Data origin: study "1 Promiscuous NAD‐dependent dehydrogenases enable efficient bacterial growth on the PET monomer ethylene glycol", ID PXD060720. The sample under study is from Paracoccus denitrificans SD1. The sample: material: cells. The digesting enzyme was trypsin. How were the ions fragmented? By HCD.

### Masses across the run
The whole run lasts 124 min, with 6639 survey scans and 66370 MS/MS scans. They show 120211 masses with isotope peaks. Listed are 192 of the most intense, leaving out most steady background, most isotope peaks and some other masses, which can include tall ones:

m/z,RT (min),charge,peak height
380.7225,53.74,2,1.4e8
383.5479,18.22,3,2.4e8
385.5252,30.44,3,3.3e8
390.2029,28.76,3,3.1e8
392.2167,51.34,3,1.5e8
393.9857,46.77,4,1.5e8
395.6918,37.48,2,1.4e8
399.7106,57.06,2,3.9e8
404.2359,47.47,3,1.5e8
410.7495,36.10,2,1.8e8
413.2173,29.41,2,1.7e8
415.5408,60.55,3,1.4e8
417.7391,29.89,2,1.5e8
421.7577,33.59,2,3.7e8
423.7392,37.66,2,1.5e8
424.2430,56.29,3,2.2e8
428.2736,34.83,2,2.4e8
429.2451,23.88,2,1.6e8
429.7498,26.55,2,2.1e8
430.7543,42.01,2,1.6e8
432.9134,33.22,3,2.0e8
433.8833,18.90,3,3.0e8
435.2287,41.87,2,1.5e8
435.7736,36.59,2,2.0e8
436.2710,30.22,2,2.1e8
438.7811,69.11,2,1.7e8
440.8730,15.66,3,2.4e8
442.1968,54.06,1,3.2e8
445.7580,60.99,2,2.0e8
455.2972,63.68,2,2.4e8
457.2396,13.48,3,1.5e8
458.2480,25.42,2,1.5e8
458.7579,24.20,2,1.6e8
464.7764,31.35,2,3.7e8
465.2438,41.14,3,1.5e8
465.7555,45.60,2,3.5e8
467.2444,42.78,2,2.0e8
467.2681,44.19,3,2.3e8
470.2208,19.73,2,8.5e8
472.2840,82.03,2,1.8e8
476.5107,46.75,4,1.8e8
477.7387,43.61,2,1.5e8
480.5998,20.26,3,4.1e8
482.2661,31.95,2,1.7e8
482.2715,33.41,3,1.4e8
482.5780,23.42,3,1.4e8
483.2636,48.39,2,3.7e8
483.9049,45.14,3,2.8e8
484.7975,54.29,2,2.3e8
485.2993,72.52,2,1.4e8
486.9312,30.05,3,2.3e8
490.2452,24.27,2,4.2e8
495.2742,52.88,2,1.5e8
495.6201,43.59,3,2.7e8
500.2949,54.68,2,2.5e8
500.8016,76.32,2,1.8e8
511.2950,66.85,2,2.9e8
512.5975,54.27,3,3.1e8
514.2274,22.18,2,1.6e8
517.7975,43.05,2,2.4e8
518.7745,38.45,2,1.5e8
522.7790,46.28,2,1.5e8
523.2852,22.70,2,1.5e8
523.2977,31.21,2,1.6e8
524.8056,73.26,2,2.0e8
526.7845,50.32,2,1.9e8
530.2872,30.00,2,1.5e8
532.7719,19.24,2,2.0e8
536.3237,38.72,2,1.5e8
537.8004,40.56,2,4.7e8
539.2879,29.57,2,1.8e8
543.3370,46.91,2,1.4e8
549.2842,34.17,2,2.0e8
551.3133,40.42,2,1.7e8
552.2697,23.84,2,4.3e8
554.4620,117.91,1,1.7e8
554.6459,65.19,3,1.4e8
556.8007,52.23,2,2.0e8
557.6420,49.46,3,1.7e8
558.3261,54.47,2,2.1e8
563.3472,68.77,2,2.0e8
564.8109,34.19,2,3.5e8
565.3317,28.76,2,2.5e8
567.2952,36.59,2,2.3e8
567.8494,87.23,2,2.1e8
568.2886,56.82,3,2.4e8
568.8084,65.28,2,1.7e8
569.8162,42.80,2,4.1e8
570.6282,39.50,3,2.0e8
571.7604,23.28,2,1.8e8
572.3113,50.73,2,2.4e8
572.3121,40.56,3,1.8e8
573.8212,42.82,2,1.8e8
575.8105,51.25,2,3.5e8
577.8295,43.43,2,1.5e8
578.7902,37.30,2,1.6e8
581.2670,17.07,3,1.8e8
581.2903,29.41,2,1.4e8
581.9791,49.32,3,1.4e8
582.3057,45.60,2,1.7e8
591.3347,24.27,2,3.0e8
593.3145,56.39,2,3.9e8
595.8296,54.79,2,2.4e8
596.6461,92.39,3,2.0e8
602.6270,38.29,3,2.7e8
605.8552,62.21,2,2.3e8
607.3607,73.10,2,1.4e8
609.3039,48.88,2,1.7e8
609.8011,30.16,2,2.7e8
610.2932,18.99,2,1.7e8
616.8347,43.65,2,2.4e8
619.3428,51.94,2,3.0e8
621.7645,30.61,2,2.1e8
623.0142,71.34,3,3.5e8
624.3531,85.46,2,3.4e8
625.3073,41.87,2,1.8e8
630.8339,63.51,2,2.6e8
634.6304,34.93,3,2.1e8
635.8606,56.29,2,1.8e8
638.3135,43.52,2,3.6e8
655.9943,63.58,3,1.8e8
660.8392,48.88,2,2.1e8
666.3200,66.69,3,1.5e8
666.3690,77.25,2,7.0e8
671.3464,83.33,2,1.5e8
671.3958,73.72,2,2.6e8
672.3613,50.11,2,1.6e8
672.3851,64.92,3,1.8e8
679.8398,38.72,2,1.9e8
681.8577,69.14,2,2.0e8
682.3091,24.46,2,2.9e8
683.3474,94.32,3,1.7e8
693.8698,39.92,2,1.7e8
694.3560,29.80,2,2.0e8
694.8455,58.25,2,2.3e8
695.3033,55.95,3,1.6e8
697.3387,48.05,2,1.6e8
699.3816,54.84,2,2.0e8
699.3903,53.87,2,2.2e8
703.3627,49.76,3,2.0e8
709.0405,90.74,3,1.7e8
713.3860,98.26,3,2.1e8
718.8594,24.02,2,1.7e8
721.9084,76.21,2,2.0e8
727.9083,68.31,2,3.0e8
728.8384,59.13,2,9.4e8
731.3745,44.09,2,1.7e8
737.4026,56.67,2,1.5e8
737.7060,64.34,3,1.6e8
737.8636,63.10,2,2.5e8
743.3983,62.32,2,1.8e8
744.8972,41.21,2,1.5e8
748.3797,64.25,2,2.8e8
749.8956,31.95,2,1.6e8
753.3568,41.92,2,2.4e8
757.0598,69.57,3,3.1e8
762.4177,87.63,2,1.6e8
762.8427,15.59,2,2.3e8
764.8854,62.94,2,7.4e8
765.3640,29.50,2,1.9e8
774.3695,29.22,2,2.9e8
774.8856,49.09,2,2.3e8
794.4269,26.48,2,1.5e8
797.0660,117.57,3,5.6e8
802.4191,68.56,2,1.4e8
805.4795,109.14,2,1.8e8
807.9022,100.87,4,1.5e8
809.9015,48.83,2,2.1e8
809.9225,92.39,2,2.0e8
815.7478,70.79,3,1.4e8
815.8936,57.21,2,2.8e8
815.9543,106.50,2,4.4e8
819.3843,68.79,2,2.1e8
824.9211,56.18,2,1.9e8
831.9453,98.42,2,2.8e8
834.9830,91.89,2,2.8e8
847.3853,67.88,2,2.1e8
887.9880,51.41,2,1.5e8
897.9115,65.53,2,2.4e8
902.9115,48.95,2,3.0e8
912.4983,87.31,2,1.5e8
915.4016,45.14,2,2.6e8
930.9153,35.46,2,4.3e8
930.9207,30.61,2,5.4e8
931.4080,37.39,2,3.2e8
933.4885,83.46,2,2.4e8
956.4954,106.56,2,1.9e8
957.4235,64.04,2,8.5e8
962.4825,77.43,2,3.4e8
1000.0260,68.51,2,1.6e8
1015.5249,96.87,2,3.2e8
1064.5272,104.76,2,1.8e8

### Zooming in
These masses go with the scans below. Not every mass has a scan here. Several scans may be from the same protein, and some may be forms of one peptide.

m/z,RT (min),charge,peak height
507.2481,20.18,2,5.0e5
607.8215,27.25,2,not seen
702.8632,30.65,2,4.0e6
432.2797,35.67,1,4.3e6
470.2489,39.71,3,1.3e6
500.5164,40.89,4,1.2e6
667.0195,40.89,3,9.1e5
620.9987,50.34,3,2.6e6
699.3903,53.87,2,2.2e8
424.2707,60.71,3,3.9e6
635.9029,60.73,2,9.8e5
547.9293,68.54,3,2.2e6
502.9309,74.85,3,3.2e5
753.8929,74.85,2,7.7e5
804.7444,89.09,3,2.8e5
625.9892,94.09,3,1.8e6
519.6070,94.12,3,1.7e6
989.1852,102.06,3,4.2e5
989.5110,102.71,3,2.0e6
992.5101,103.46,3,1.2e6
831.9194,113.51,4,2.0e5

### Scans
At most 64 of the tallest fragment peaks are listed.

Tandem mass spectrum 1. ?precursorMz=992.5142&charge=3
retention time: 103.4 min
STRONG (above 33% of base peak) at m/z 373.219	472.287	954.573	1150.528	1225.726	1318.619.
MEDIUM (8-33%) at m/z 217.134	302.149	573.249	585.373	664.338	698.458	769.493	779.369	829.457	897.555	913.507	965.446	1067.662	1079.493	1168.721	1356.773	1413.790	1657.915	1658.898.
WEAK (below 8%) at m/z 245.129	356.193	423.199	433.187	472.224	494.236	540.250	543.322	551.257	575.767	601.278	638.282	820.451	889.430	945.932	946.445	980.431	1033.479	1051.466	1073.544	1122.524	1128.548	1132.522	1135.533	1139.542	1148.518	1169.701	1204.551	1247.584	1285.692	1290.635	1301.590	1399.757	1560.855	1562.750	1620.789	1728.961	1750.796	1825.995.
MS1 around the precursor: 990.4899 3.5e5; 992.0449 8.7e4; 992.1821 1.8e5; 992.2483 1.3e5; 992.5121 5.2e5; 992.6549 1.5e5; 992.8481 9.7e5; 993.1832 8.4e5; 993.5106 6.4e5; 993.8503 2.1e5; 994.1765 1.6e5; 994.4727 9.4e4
Peptide candidates:
1. VADHAGLDWNAPAPFGMGTLGQALLVPTR 99%
Labelled peaks: 373.22 -> y(3), 472.29 -> y(4), 585.37 -> y(5), 698.46 -> y(6), 769.49 -> y(7), 897.56 -> y(8), 954.57 -> y(9), 1067.66 -> y(10), 1225.73 -> y(12), 1356.77 -> y(13), 1413.79 -> y(14), 1560.86 -> y(15), 1657.92 -> y(16), 829.46 -> y(16)++, 1728.96 -> y(17), 1826.00 -> y(18), 913.51 -> y(18)++, 423.20 -> b(4), 494.24 -> b(5), 551.26 -> b(6), 664.34 -> b(7), 779.37 -> b(8), 965.45 -> b(9), 1079.49 -> b(10), 540.25 -> b(10)++, 1150.53 -> b(11), 575.77 -> b(11)++, 1247.58 -> b(12), 1318.62 -> b(13), 1562.75 -> b(15), 1750.80 -> b(17), 1139.54 -> b(23)++, 356.19 -> y(3)-NH3, 820.45 -> y(16)-H2O++, 1132.52 -> b(11)-H2O, 1301.59 -> b(13)-NH3, 945.93 -> b(19)-H2O++, 217.13 -> int PF-CO, 245.13 -> int PF, 302.15 -> int PFG, 433.19 -> int PFGM, 601.28 -> int PAPFGM

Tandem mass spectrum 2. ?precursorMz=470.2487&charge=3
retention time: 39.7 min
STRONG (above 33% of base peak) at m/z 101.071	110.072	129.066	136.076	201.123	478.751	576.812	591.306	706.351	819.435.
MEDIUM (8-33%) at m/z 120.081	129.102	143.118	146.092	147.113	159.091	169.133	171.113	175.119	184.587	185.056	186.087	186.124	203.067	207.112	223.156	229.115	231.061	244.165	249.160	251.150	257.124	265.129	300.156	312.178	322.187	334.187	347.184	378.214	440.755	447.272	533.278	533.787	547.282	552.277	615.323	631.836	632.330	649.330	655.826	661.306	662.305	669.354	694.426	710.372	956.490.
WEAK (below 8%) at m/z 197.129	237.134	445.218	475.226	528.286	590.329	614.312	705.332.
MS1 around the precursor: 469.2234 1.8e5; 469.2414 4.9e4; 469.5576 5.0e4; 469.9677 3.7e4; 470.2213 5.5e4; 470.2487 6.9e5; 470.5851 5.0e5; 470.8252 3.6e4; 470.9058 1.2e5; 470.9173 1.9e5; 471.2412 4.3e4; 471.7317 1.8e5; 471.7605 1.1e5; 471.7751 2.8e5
Peptide candidates:
1. AGQPVHLGPTEFR 99%
Labelled peaks: 175.12 -> y(1), 322.19 -> y(2), 552.28 -> y(4), 649.33 -> y(5), 706.35 -> y(6), 819.44 -> y(7), 956.49 -> y(8), 478.75 -> y(8)++, 528.29 -> y(9)++, 576.81 -> y(10)++, 669.35 -> y(12)++, 129.07 -> b(2), 257.12 -> b(3), 631.84 -> y(11)-H2O++, 632.33 -> y(11)-NH3++, 101.07 -> a(2), 143.12 -> int LG-CO, 169.13 -> int PV-CO, 171.11 -> int LG, 186.09 -> int GQ, 197.13 -> int PV, 223.16 -> int HL-CO, 237.13 -> int VH, 251.15 -> int HL, 334.19 -> int PVH, 447.27 -> int PVHL, 110.07 -> H immonium, 120.08 -> F immonium

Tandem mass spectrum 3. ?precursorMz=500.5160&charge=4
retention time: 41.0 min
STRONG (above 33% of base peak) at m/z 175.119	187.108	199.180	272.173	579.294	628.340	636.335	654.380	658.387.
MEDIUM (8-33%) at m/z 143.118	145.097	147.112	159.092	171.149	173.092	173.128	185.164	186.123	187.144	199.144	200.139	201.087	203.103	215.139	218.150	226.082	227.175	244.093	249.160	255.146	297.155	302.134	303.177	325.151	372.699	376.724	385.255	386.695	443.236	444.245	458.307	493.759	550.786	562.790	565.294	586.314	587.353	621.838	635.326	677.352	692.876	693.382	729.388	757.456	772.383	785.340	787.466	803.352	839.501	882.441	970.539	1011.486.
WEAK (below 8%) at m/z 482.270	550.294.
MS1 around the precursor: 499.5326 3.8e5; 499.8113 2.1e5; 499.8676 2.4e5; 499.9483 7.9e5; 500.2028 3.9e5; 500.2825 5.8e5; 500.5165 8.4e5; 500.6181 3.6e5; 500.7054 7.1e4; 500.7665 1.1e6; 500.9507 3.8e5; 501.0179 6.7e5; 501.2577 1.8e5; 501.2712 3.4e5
Peptide candidates:
1. AGGVHAAAHITGGGITENLPR 99%
Labelled peaks: 175.12 -> y(1), 272.17 -> y(2), 385.26 -> y(3), 628.34 -> y(5), 729.39 -> y(6), 635.33 -> b(8), 772.38 -> b(9), 386.70 -> b(9)++, 443.24 -> b(10)++, 493.76 -> b(11)++, 550.79 -> b(13)++, 579.29 -> b(14)++, 255.15 -> y(2)-NH3, 482.27 -> y(4)-NH3, 677.35 -> b(16)-H2O++
Likely co-fragmented peptide: ILTAEMGKPLPEAK [z=3] - 147.11 -> y(1), 218.15 -> y(2), 227.18 -> b(2), 444.25 -> y(4), 654.38 -> y(6), 839.50 -> y(8), 970.54 -> y(9)

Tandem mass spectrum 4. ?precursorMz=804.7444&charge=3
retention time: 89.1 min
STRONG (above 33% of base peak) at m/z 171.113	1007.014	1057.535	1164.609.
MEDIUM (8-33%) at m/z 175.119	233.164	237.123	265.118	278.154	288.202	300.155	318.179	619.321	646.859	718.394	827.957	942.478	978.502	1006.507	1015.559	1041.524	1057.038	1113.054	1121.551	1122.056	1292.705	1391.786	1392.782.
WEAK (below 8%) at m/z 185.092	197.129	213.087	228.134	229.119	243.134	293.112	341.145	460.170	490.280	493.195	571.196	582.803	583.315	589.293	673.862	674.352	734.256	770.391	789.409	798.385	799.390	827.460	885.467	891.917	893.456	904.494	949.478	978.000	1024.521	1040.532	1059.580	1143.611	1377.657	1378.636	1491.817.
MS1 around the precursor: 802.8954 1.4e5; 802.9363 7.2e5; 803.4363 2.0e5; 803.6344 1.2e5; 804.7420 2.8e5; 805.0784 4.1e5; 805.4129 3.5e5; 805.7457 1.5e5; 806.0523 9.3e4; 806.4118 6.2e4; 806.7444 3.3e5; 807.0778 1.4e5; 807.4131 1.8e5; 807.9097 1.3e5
Peptide candidates:
1. GLETGADDYVVKPYSVVELMAR 99%
Labelled peaks: 175.12 -> y(1), 490.28 -> y(4), 619.32 -> y(5), 718.39 -> y(6), 904.49 -> y(8), 1164.61 -> y(10), 582.80 -> y(10)++, 1292.71 -> y(11), 646.86 -> y(11)++, 1391.79 -> y(12), 827.46 -> y(14)++, 942.48 -> y(16)++, 978.00 -> y(17)++, 1006.51 -> y(18)++, 1057.04 -> y(19)++, 1121.55 -> y(20)++, 171.11 -> b(2), 300.16 -> b(3), 798.39 -> b(15)++, 1113.05 -> y(20)-NH3++, 229.12 -> int VE, 243.13 -> int LE, 493.20 -> int DDYV, 827.96 -> y(14)++ iso1, 1007.01 -> y(18)++ iso1, 1057.54 -> y(19)++ iso1, 1122.06 -> y(20)++ iso1, 1392.78 -> y(12) iso1

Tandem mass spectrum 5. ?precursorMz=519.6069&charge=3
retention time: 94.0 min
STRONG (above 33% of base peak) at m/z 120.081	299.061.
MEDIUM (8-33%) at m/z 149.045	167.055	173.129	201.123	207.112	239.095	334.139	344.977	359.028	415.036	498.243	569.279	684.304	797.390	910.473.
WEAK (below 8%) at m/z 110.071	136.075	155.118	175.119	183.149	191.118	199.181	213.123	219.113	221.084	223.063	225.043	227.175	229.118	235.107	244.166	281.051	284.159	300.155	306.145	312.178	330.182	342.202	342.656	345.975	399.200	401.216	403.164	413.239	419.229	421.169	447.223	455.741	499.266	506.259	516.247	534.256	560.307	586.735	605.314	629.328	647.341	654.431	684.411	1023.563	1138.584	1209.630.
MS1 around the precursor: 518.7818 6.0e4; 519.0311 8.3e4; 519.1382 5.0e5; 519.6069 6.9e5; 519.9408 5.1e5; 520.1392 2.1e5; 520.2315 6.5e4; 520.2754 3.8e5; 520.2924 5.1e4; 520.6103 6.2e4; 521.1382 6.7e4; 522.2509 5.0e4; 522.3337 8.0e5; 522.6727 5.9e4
Peptide candidates:
1. LSFADIILDAGEHR 99%
Labelled peaks: 175.12 -> y(1), 312.18 -> y(2), 498.24 -> y(4), 569.28 -> y(5), 684.30 -> y(6), 342.66 -> y(6)++, 797.39 -> y(7), 399.20 -> y(7)++, 910.47 -> y(8), 455.74 -> y(8)++, 1023.56 -> y(9), 1138.58 -> y(10), 1209.63 -> y(11), 605.31 -> y(11)++, 201.12 -> b(2), 419.23 -> b(4), 534.26 -> b(5), 647.34 -> b(6), 334.14 -> y(6)-NH3++, 447.22 -> y(8)-NH3++, 330.18 -> b(3)-H2O, 401.22 -> b(4)-H2O, 516.25 -> b(5)-H2O, 629.33 -> b(6)-H2O, 173.13 -> a(2), 506.26 -> a(5), 191.12 -> int FA-CO, 199.18 -> int II-CO, 207.11 -> int SF-CO, 219.11 -> int FA, 227.18 -> int II, 229.12 -> int DI, 235.11 -> int SF, 300.16 -> int ADI, 306.15 -> int SFA, 342.20 -> int DII, 413.24 -> int ADII, 421.17 -> int SFAD, 110.07 -> H immonium, 120.08 -> F immonium

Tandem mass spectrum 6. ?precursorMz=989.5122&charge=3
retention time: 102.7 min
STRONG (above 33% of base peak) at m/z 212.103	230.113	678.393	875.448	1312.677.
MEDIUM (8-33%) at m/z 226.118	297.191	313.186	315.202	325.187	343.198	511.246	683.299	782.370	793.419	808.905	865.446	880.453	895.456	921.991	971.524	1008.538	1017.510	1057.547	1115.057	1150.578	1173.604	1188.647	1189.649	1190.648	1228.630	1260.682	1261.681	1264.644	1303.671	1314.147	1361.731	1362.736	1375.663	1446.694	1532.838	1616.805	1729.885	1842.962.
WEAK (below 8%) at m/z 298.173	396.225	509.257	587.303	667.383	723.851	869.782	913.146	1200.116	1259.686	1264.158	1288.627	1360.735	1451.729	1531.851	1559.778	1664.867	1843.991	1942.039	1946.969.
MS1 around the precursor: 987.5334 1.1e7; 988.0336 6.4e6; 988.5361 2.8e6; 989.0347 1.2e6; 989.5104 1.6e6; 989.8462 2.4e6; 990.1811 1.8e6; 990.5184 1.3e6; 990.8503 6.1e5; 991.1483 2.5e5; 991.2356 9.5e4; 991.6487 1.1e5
Peptide candidates:
1. GTALPAGVADGDVLLGLASDGVHSN(deam)GFSLVR 99%
Labelled peaks: 678.39 -> y(6), 793.42 -> y(7), 880.45 -> y(8), 1017.51 -> y(9), 509.26 -> y(9)++, 1173.60 -> y(11), 587.30 -> y(11)++, 1288.63 -> y(12), 1375.66 -> y(13), 1446.69 -> y(14), 723.85 -> y(14)++, 1559.78 -> y(15), 1616.81 -> y(16), 808.91 -> y(16)++, 1729.89 -> y(17), 865.45 -> y(17)++, 1842.96 -> y(18), 921.99 -> y(18)++, 1942.04 -> y(19), 971.52 -> y(19)++, 1057.55 -> y(21)++, 1115.06 -> y(22)++, 1150.58 -> y(23)++, 1200.12 -> y(24)++, 1228.63 -> y(25)++, 1312.68 -> y(27)++, 913.15 -> y(28)+++, 230.11 -> b(3), 343.20 -> b(4), 667.38 -> b(8), 1303.67 -> y(27)-H2O++, 212.10 -> b(3)-H2O, 325.19 -> b(4)-H2O, 315.20 -> a(4), 226.12 -> int PAG, 396.23 -> int PAGVA

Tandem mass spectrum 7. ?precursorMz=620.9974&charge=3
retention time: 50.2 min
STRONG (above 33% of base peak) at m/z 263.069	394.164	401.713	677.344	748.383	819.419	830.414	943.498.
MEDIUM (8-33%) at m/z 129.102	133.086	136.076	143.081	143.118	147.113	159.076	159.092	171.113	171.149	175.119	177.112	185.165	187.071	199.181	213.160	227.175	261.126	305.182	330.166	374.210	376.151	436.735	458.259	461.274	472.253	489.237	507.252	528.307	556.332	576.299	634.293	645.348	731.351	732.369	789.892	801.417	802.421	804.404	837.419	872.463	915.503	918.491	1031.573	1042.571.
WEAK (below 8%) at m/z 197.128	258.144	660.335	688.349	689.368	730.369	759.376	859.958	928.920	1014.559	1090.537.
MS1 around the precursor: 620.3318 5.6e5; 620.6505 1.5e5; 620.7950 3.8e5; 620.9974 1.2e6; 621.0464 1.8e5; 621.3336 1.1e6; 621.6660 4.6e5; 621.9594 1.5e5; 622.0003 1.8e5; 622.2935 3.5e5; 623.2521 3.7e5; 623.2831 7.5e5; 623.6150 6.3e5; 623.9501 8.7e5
Peptide candidates:
1. AAGYRDPVLVAATDGVGTK 99%
Labelled peaks: 147.11 -> y(1), 305.18 -> y(3), 461.27 -> y(5), 576.30 -> y(6), 677.34 -> y(7), 748.38 -> y(8), 819.42 -> y(9), 918.49 -> y(10), 1031.57 -> y(11), 859.96 -> y(17)++, 143.08 -> b(2), 634.29 -> b(6), 731.35 -> b(7), 830.41 -> b(8), 943.50 -> b(9), 472.25 -> b(9)++, 1042.57 -> b(10), 129.10 -> y(1)-H2O, 730.37 -> y(8)-H2O, 801.42 -> y(9)-H2O, 802.42 -> a(8), 915.50 -> a(9), 143.12 -> int VA-CO, 159.08 -> int GT, 171.11 -> int VA, 185.17 -> int VL-CO, 197.13 -> int PV, 213.16 -> int VL, 258.14 -> int VGT, 136.08 -> Y immonium

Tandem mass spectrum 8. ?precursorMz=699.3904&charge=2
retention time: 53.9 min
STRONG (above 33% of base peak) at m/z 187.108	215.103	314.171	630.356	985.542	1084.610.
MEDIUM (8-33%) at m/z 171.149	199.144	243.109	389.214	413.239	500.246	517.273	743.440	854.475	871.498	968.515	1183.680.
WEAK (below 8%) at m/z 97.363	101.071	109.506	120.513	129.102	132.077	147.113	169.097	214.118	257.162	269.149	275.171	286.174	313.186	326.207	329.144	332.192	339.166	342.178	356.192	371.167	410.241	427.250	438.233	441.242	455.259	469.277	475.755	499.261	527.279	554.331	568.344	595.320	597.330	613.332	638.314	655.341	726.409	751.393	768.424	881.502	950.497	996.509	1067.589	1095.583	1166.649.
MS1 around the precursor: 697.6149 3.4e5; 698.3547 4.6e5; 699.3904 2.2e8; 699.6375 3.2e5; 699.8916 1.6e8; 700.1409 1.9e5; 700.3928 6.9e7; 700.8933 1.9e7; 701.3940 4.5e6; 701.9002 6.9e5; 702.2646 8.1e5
Peptide candidates: no peptide assigned

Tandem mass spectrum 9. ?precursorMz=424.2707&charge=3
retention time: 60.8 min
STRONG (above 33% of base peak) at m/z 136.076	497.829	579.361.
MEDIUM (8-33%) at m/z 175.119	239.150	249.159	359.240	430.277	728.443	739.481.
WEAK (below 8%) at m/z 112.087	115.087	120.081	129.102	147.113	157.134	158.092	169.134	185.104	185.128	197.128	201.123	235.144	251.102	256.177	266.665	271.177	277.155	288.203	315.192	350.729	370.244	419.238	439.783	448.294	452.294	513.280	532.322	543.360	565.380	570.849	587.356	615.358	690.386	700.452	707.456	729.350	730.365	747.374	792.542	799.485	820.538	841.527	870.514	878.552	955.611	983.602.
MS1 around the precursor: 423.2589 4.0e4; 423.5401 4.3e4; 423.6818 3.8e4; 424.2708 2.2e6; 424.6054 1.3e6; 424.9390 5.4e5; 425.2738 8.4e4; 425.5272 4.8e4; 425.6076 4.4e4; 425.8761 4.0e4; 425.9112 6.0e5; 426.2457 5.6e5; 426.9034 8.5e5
Peptide candidates:
1. LYVRPVLAAIR 99%
Labelled peaks: 175.12 -> y(1), 288.20 -> y(2), 359.24 -> y(3), 430.28 -> y(4), 543.36 -> y(5), 739.48 -> y(7), 370.24 -> y(7)++, 448.29 -> y(8)++, 497.83 -> y(9)++, 579.36 -> y(10)++, 277.16 -> b(2), 532.32 -> b(4), 266.67 -> b(4)++, 315.19 -> b(5)++, 728.44 -> b(6), 841.53 -> b(7), 983.60 -> b(9), 158.09 -> y(1)-NH3, 271.18 -> y(2)-NH3, 878.55 -> y(8)-NH3, 439.78 -> y(8)-NH3++, 570.85 -> y(10)-NH3++, 249.16 -> a(2), 700.45 -> a(6), 955.61 -> a(9), 157.13 -> int LA-CO, 169.13 -> int PV-CO, 185.13 -> int LA, 197.13 -> int PV, 256.18 -> int VR, 419.24 -> int YVR, 452.29 -> int VRPV, 112.09 -> R-NH3 immonium, 136.08 -> Y immonium

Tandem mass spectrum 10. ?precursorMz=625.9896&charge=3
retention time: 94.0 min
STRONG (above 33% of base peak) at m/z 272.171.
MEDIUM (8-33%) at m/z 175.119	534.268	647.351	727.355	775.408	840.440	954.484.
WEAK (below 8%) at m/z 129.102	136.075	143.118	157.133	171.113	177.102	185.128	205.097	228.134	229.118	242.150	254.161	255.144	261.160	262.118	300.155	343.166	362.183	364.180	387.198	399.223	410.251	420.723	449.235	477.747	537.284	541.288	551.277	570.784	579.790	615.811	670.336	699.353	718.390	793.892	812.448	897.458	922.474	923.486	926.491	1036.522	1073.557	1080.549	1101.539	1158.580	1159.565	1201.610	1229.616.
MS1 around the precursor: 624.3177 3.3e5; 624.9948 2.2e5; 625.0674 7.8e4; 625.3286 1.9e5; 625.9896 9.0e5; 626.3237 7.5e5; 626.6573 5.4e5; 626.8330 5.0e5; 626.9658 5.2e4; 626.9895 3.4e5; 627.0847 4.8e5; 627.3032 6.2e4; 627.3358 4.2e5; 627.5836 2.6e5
Peptide candidates:
1. RPGVMEGLGGFGALFDPR 99%
Labelled peaks: 175.12 -> y(1), 272.17 -> y(2), 387.20 -> y(3), 534.27 -> y(4), 647.35 -> y(5), 718.39 -> y(6), 775.41 -> y(7), 922.47 -> y(8), 1036.52 -> y(10), 254.16 -> b(2), 410.25 -> b(4), 541.29 -> b(5), 670.34 -> b(6), 727.36 -> b(7), 364.18 -> b(7)++, 840.44 -> b(8), 420.72 -> b(8)++, 897.46 -> b(9), 449.24 -> b(9)++, 954.48 -> b(10), 477.75 -> b(10)++, 1101.54 -> b(11), 551.28 -> b(11)++, 1158.58 -> b(12), 579.79 -> b(12)++, 1229.62 -> b(13), 255.14 -> y(2)-NH3, 570.78 -> b(12)-H2O++, 793.89 -> b(16)-H2O++, 812.45 -> a(8), 926.49 -> a(10), 1073.56 -> a(11), 1201.61 -> a(13), 143.12 -> int GL-CO, 157.13 -> int AL-CO, 171.11 -> int GL, 177.10 -> int GF-CO, 185.13 -> int AL, 205.10 -> int GF, 228.13 -> int GLG, 242.15 -> int GAL, 261.16 -> int LF, 262.12 -> int GGF, 300.16 -> int EGL, 923.49 -> y(8) iso1

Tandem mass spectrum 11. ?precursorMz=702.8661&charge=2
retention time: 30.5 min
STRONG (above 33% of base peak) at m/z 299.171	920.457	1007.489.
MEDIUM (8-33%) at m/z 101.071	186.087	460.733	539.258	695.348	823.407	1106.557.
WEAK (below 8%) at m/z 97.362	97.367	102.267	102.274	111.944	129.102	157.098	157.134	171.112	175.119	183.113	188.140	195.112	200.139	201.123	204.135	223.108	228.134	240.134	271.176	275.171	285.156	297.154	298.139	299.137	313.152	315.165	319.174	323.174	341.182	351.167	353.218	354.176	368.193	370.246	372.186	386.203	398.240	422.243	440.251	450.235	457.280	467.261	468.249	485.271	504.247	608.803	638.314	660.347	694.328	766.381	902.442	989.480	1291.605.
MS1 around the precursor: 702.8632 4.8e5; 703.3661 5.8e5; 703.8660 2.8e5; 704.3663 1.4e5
Peptide candidates:
1. LGQVSPGAGVGYSGR 99%
Labelled peaks: 175.12 -> y(1), 319.17 -> y(3), 539.26 -> y(5), 695.35 -> y(7), 766.38 -> y(8), 823.41 -> y(9), 920.46 -> y(10), 460.73 -> y(10)++, 1007.49 -> y(11), 504.25 -> y(11)++, 1106.56 -> y(12), 171.11 -> b(2), 299.17 -> b(3), 398.24 -> b(4), 485.27 -> b(5), 902.44 -> y(10)-H2O, 989.48 -> y(11)-H2O, 608.80 -> y(13)-H2O++, 467.26 -> b(5)-H2O, 468.25 -> b(5)-NH3, 271.18 -> a(3), 370.25 -> a(4), 129.10 -> int GV-CO, 157.10 -> int GV, 186.09 -> int GQ, 200.14 -> int QV-CO, 228.13 -> int QV, 285.16 -> int GQV, 297.15 -> int QVS-H2O, 313.15 -> int SPGA, 315.17 -> int QVS, 341.18 -> int VSPG, 372.19 -> int GQVS, 101.07 -> Q immonium

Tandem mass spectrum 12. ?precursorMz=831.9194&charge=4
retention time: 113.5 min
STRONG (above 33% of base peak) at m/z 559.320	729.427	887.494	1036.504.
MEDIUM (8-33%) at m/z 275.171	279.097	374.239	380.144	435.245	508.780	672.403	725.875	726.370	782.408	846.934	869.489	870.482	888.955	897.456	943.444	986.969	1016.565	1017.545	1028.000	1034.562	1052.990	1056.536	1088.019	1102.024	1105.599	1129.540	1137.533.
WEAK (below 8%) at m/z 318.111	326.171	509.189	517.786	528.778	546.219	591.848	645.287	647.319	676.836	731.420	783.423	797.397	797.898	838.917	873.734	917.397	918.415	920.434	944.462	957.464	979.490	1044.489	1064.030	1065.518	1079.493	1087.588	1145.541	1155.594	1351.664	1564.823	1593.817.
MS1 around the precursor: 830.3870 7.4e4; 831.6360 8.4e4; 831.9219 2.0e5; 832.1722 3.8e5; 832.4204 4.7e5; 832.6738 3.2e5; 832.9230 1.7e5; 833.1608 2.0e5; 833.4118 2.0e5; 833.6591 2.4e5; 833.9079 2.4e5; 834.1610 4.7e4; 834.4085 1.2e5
Peptide candidates: no confident match

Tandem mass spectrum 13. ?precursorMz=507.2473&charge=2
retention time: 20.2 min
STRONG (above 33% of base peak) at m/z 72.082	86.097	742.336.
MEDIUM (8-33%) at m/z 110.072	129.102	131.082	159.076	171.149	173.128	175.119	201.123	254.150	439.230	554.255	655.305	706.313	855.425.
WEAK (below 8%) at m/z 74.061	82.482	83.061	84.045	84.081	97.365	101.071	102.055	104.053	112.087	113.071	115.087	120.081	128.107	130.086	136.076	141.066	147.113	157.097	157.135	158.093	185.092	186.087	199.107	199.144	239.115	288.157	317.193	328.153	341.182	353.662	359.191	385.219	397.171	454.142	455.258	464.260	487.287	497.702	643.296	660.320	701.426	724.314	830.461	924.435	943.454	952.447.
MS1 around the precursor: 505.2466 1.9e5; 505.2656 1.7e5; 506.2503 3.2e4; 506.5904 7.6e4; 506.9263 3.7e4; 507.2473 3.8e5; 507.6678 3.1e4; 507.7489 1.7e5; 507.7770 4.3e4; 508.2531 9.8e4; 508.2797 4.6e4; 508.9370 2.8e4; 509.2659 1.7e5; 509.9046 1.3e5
Peptide candidates:
1. ASLSTDYTR 99%
Labelled peaks: 175.12 -> y(1), 439.23 -> y(3), 554.26 -> y(4), 655.31 -> y(5), 328.15 -> y(5)++, 742.34 -> y(6), 855.43 -> y(7), 159.08 -> b(2), 359.19 -> b(4), 158.09 -> y(1)-NH3, 924.44 -> y(8)-H2O, 141.07 -> b(2)-H2O, 254.15 -> b(3)-H2O, 341.18 -> b(4)-H2O, 131.08 -> a(2), 173.13 -> int SL-CO, 201.12 -> int SL, 288.16 -> int SLS, 74.06 -> T immonium, 86.10 -> L/I immonium, 112.09 -> R-NH3 immonium, 136.08 -> Y immonium

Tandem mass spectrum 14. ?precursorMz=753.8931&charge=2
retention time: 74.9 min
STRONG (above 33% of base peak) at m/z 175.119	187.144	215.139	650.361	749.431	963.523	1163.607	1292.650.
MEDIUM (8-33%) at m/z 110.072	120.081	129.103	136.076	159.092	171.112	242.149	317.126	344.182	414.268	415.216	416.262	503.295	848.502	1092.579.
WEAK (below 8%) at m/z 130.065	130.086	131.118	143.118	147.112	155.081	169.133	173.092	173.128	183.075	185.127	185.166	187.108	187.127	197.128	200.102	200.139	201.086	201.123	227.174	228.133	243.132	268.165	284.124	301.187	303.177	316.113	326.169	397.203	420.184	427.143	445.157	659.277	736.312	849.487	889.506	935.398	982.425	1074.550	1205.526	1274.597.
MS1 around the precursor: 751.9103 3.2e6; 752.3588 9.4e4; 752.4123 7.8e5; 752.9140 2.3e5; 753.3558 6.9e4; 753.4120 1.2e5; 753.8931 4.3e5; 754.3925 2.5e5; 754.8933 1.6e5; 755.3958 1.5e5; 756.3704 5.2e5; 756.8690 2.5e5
Peptide candidates:
1. TLEAEDVVFSLQR 99%
Labelled peaks: 175.12 -> y(1), 303.18 -> y(2), 416.26 -> y(3), 503.30 -> y(4), 650.36 -> y(5), 749.43 -> y(6), 848.50 -> y(7), 963.52 -> y(8), 1092.58 -> y(9), 1163.61 -> y(10), 1292.65 -> y(11), 215.14 -> b(2), 344.18 -> b(3), 415.22 -> b(4), 1074.55 -> y(9)-H2O, 197.13 -> b(2)-H2O, 326.17 -> b(3)-H2O, 187.14 -> a(2), 173.09 -> int EA-CO, 173.13 -> int SL-CO, 183.08 -> int EA-H2O, 201.09 -> int EA, 201.12 -> int SL, 242.15 -> int LQ, 243.13 -> int LE, 316.11 -> int AED, 445.16 -> int EAED, 120.08 -> F immonium

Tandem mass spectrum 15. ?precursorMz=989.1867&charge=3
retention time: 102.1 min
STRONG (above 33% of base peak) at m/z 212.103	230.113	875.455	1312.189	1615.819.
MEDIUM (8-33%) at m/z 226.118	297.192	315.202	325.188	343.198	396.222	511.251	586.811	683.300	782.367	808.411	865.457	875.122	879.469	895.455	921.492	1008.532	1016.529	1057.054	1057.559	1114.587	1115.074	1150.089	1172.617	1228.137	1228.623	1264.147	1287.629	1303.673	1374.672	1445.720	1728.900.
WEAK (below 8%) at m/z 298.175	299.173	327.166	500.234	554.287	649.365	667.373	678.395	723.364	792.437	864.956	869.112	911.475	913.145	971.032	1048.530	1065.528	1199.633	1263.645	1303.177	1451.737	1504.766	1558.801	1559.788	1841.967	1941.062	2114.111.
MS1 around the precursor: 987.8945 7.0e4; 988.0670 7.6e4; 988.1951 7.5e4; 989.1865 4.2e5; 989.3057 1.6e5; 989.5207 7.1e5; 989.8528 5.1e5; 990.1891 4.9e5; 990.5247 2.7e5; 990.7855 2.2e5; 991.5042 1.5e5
Against scan 6, the neutral mass is about 0.98 Da lighter. Recurring here: scan 6's b(3), b(4), b(8) and y(6). Moved by the same mass, divided by the ion's charge: that scan's y(7) to 792.44, y(8) to 879.47, y(9) to 1016.53, y(11) to 1172.62, y(11)++ to 586.81.
Peptide candidates:
1. GTALPAGVADGDVLLGLASDGVHSNGFSLVR 99%
Labelled peaks: 678.40 -> y(6), 792.44 -> y(7), 879.47 -> y(8), 1016.53 -> y(9), 1172.62 -> y(11), 586.81 -> y(11)++, 1287.63 -> y(12), 1374.67 -> y(13), 1445.72 -> y(14), 723.36 -> y(14)++, 1558.80 -> y(15), 1615.82 -> y(16), 808.41 -> y(16)++, 1728.90 -> y(17), 864.96 -> y(17)++, 1841.97 -> y(18), 921.49 -> y(18)++, 1941.06 -> y(19), 971.03 -> y(19)++, 1057.05 -> y(21)++, 1114.59 -> y(22)++, 1150.09 -> y(23)++, 1199.63 -> y(24)++, 1228.14 -> y(25)++, 1263.65 -> y(26)++, 1312.19 -> y(27)++, 230.11 -> b(3), 343.20 -> b(4), 667.37 -> b(8), 1048.53 -> y(21)-NH3++, 1303.18 -> y(27)-H2O++, 1303.67 -> y(27)-NH3++, 212.10 -> b(3)-H2O, 325.19 -> b(4)-H2O, 649.37 -> b(8)-H2O, 315.20 -> a(4), 226.12 -> int PAG, 299.17 -> int AGVA, 396.22 -> int PAGVA, 511.25 -> int PAGVAD, 1057.56 -> y(21)++ iso1, 1264.15 -> y(26)++ iso1

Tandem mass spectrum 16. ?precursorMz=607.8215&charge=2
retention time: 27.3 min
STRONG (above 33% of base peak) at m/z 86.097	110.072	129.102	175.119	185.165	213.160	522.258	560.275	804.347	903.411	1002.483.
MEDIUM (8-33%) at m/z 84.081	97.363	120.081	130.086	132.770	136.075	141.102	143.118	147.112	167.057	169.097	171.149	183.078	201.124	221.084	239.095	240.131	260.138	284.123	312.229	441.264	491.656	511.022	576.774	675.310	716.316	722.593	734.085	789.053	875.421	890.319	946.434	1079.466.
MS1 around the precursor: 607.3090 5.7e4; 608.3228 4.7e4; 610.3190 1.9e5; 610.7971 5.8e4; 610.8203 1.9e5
Peptide candidates:
1. VLVVEDEGAQR 99%
Labelled peaks: 175.12 -> y(1), 560.28 -> y(5), 675.31 -> y(6), 804.35 -> y(7), 903.41 -> y(8), 1002.48 -> y(9), 213.16 -> b(2), 312.23 -> b(3), 185.17 -> a(2), 86.10 -> L/I immonium

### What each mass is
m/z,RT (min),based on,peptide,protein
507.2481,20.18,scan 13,ASLSTDYTR,"Extracellular solute-binding protein, family 5 (A1BBX7)"
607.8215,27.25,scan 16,VLVVEDEGAQR,Phosphate regulon transcriptional regulatory protein PhoB (A1BA45)
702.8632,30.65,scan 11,LGQVSPGAGVGYSGR,purM
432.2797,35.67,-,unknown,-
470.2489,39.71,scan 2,AGQPVHLGPTEFR,Phosphate regulon transcriptional regulatory protein PhoB (A1BA45)
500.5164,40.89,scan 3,AGGVHAAAHITGGGITENLPR,purM
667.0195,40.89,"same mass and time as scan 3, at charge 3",AGGVHAAAHITGGGITENLPR,purM
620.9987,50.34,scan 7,AAGYRDPVLVAATDGVGTK,purM
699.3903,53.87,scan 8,unknown,-
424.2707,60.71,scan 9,LYVRPVLAAIR,purM
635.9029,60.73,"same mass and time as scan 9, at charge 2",LYVRPVLAAIR,purM
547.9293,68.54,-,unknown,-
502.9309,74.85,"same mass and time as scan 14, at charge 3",TLEAEDVVFSLQR,"Extracellular solute-binding protein, family 5 (A1BBX7)"
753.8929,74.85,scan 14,TLEAEDVVFSLQR,"Extracellular solute-binding protein, family 5 (A1BBX7)"
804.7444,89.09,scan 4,GLETGADDYVVKPYSVVELMAR,Phosphate regulon transcriptional regulatory protein PhoB (A1BA45)
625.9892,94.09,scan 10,RPGVMEGLGGFGALFDPR,purM
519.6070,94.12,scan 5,LSFADIILDAGEHR,Phosphate regulon transcriptional regulatory protein PhoB (A1BA45)
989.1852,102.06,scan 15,GTALPAGVADGDVLLGLASDGVHSNGFSLVR,purM
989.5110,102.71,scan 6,GTALPAGVADGDVLLGLASDGVHSN(deam)GFSLVR,purM
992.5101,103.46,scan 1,VADHAGLDWNAPAPFGMGTLGQALLVPTR,purM
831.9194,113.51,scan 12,unknown,-

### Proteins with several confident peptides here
- Scans 1, 3, 6, 7, 9, 10, 11 and 15: 7 peptides of Phosphoribosylformylglycinamidine cyclo-ligase (purM, A1B8Z8). These scans cover residues 36-72, 169-199, 201-261 and 332-346 of its 348 residues.
- Scans 2, 4, 5 and 16: 4 peptides of Phosphate regulon transcriptional regulatory protein PhoB (Pden_4325, A1BA45). These scans cover residues 8-18, 97-118, 135-148 and 152-164 of its 229 residues.
- Scans 13 and 14: 2 peptides of Extracellular solute-binding protein, family 5 (Pden_4961, A1BBX7). These scans cover residues 83-91 and 139-151 of its 537 residues.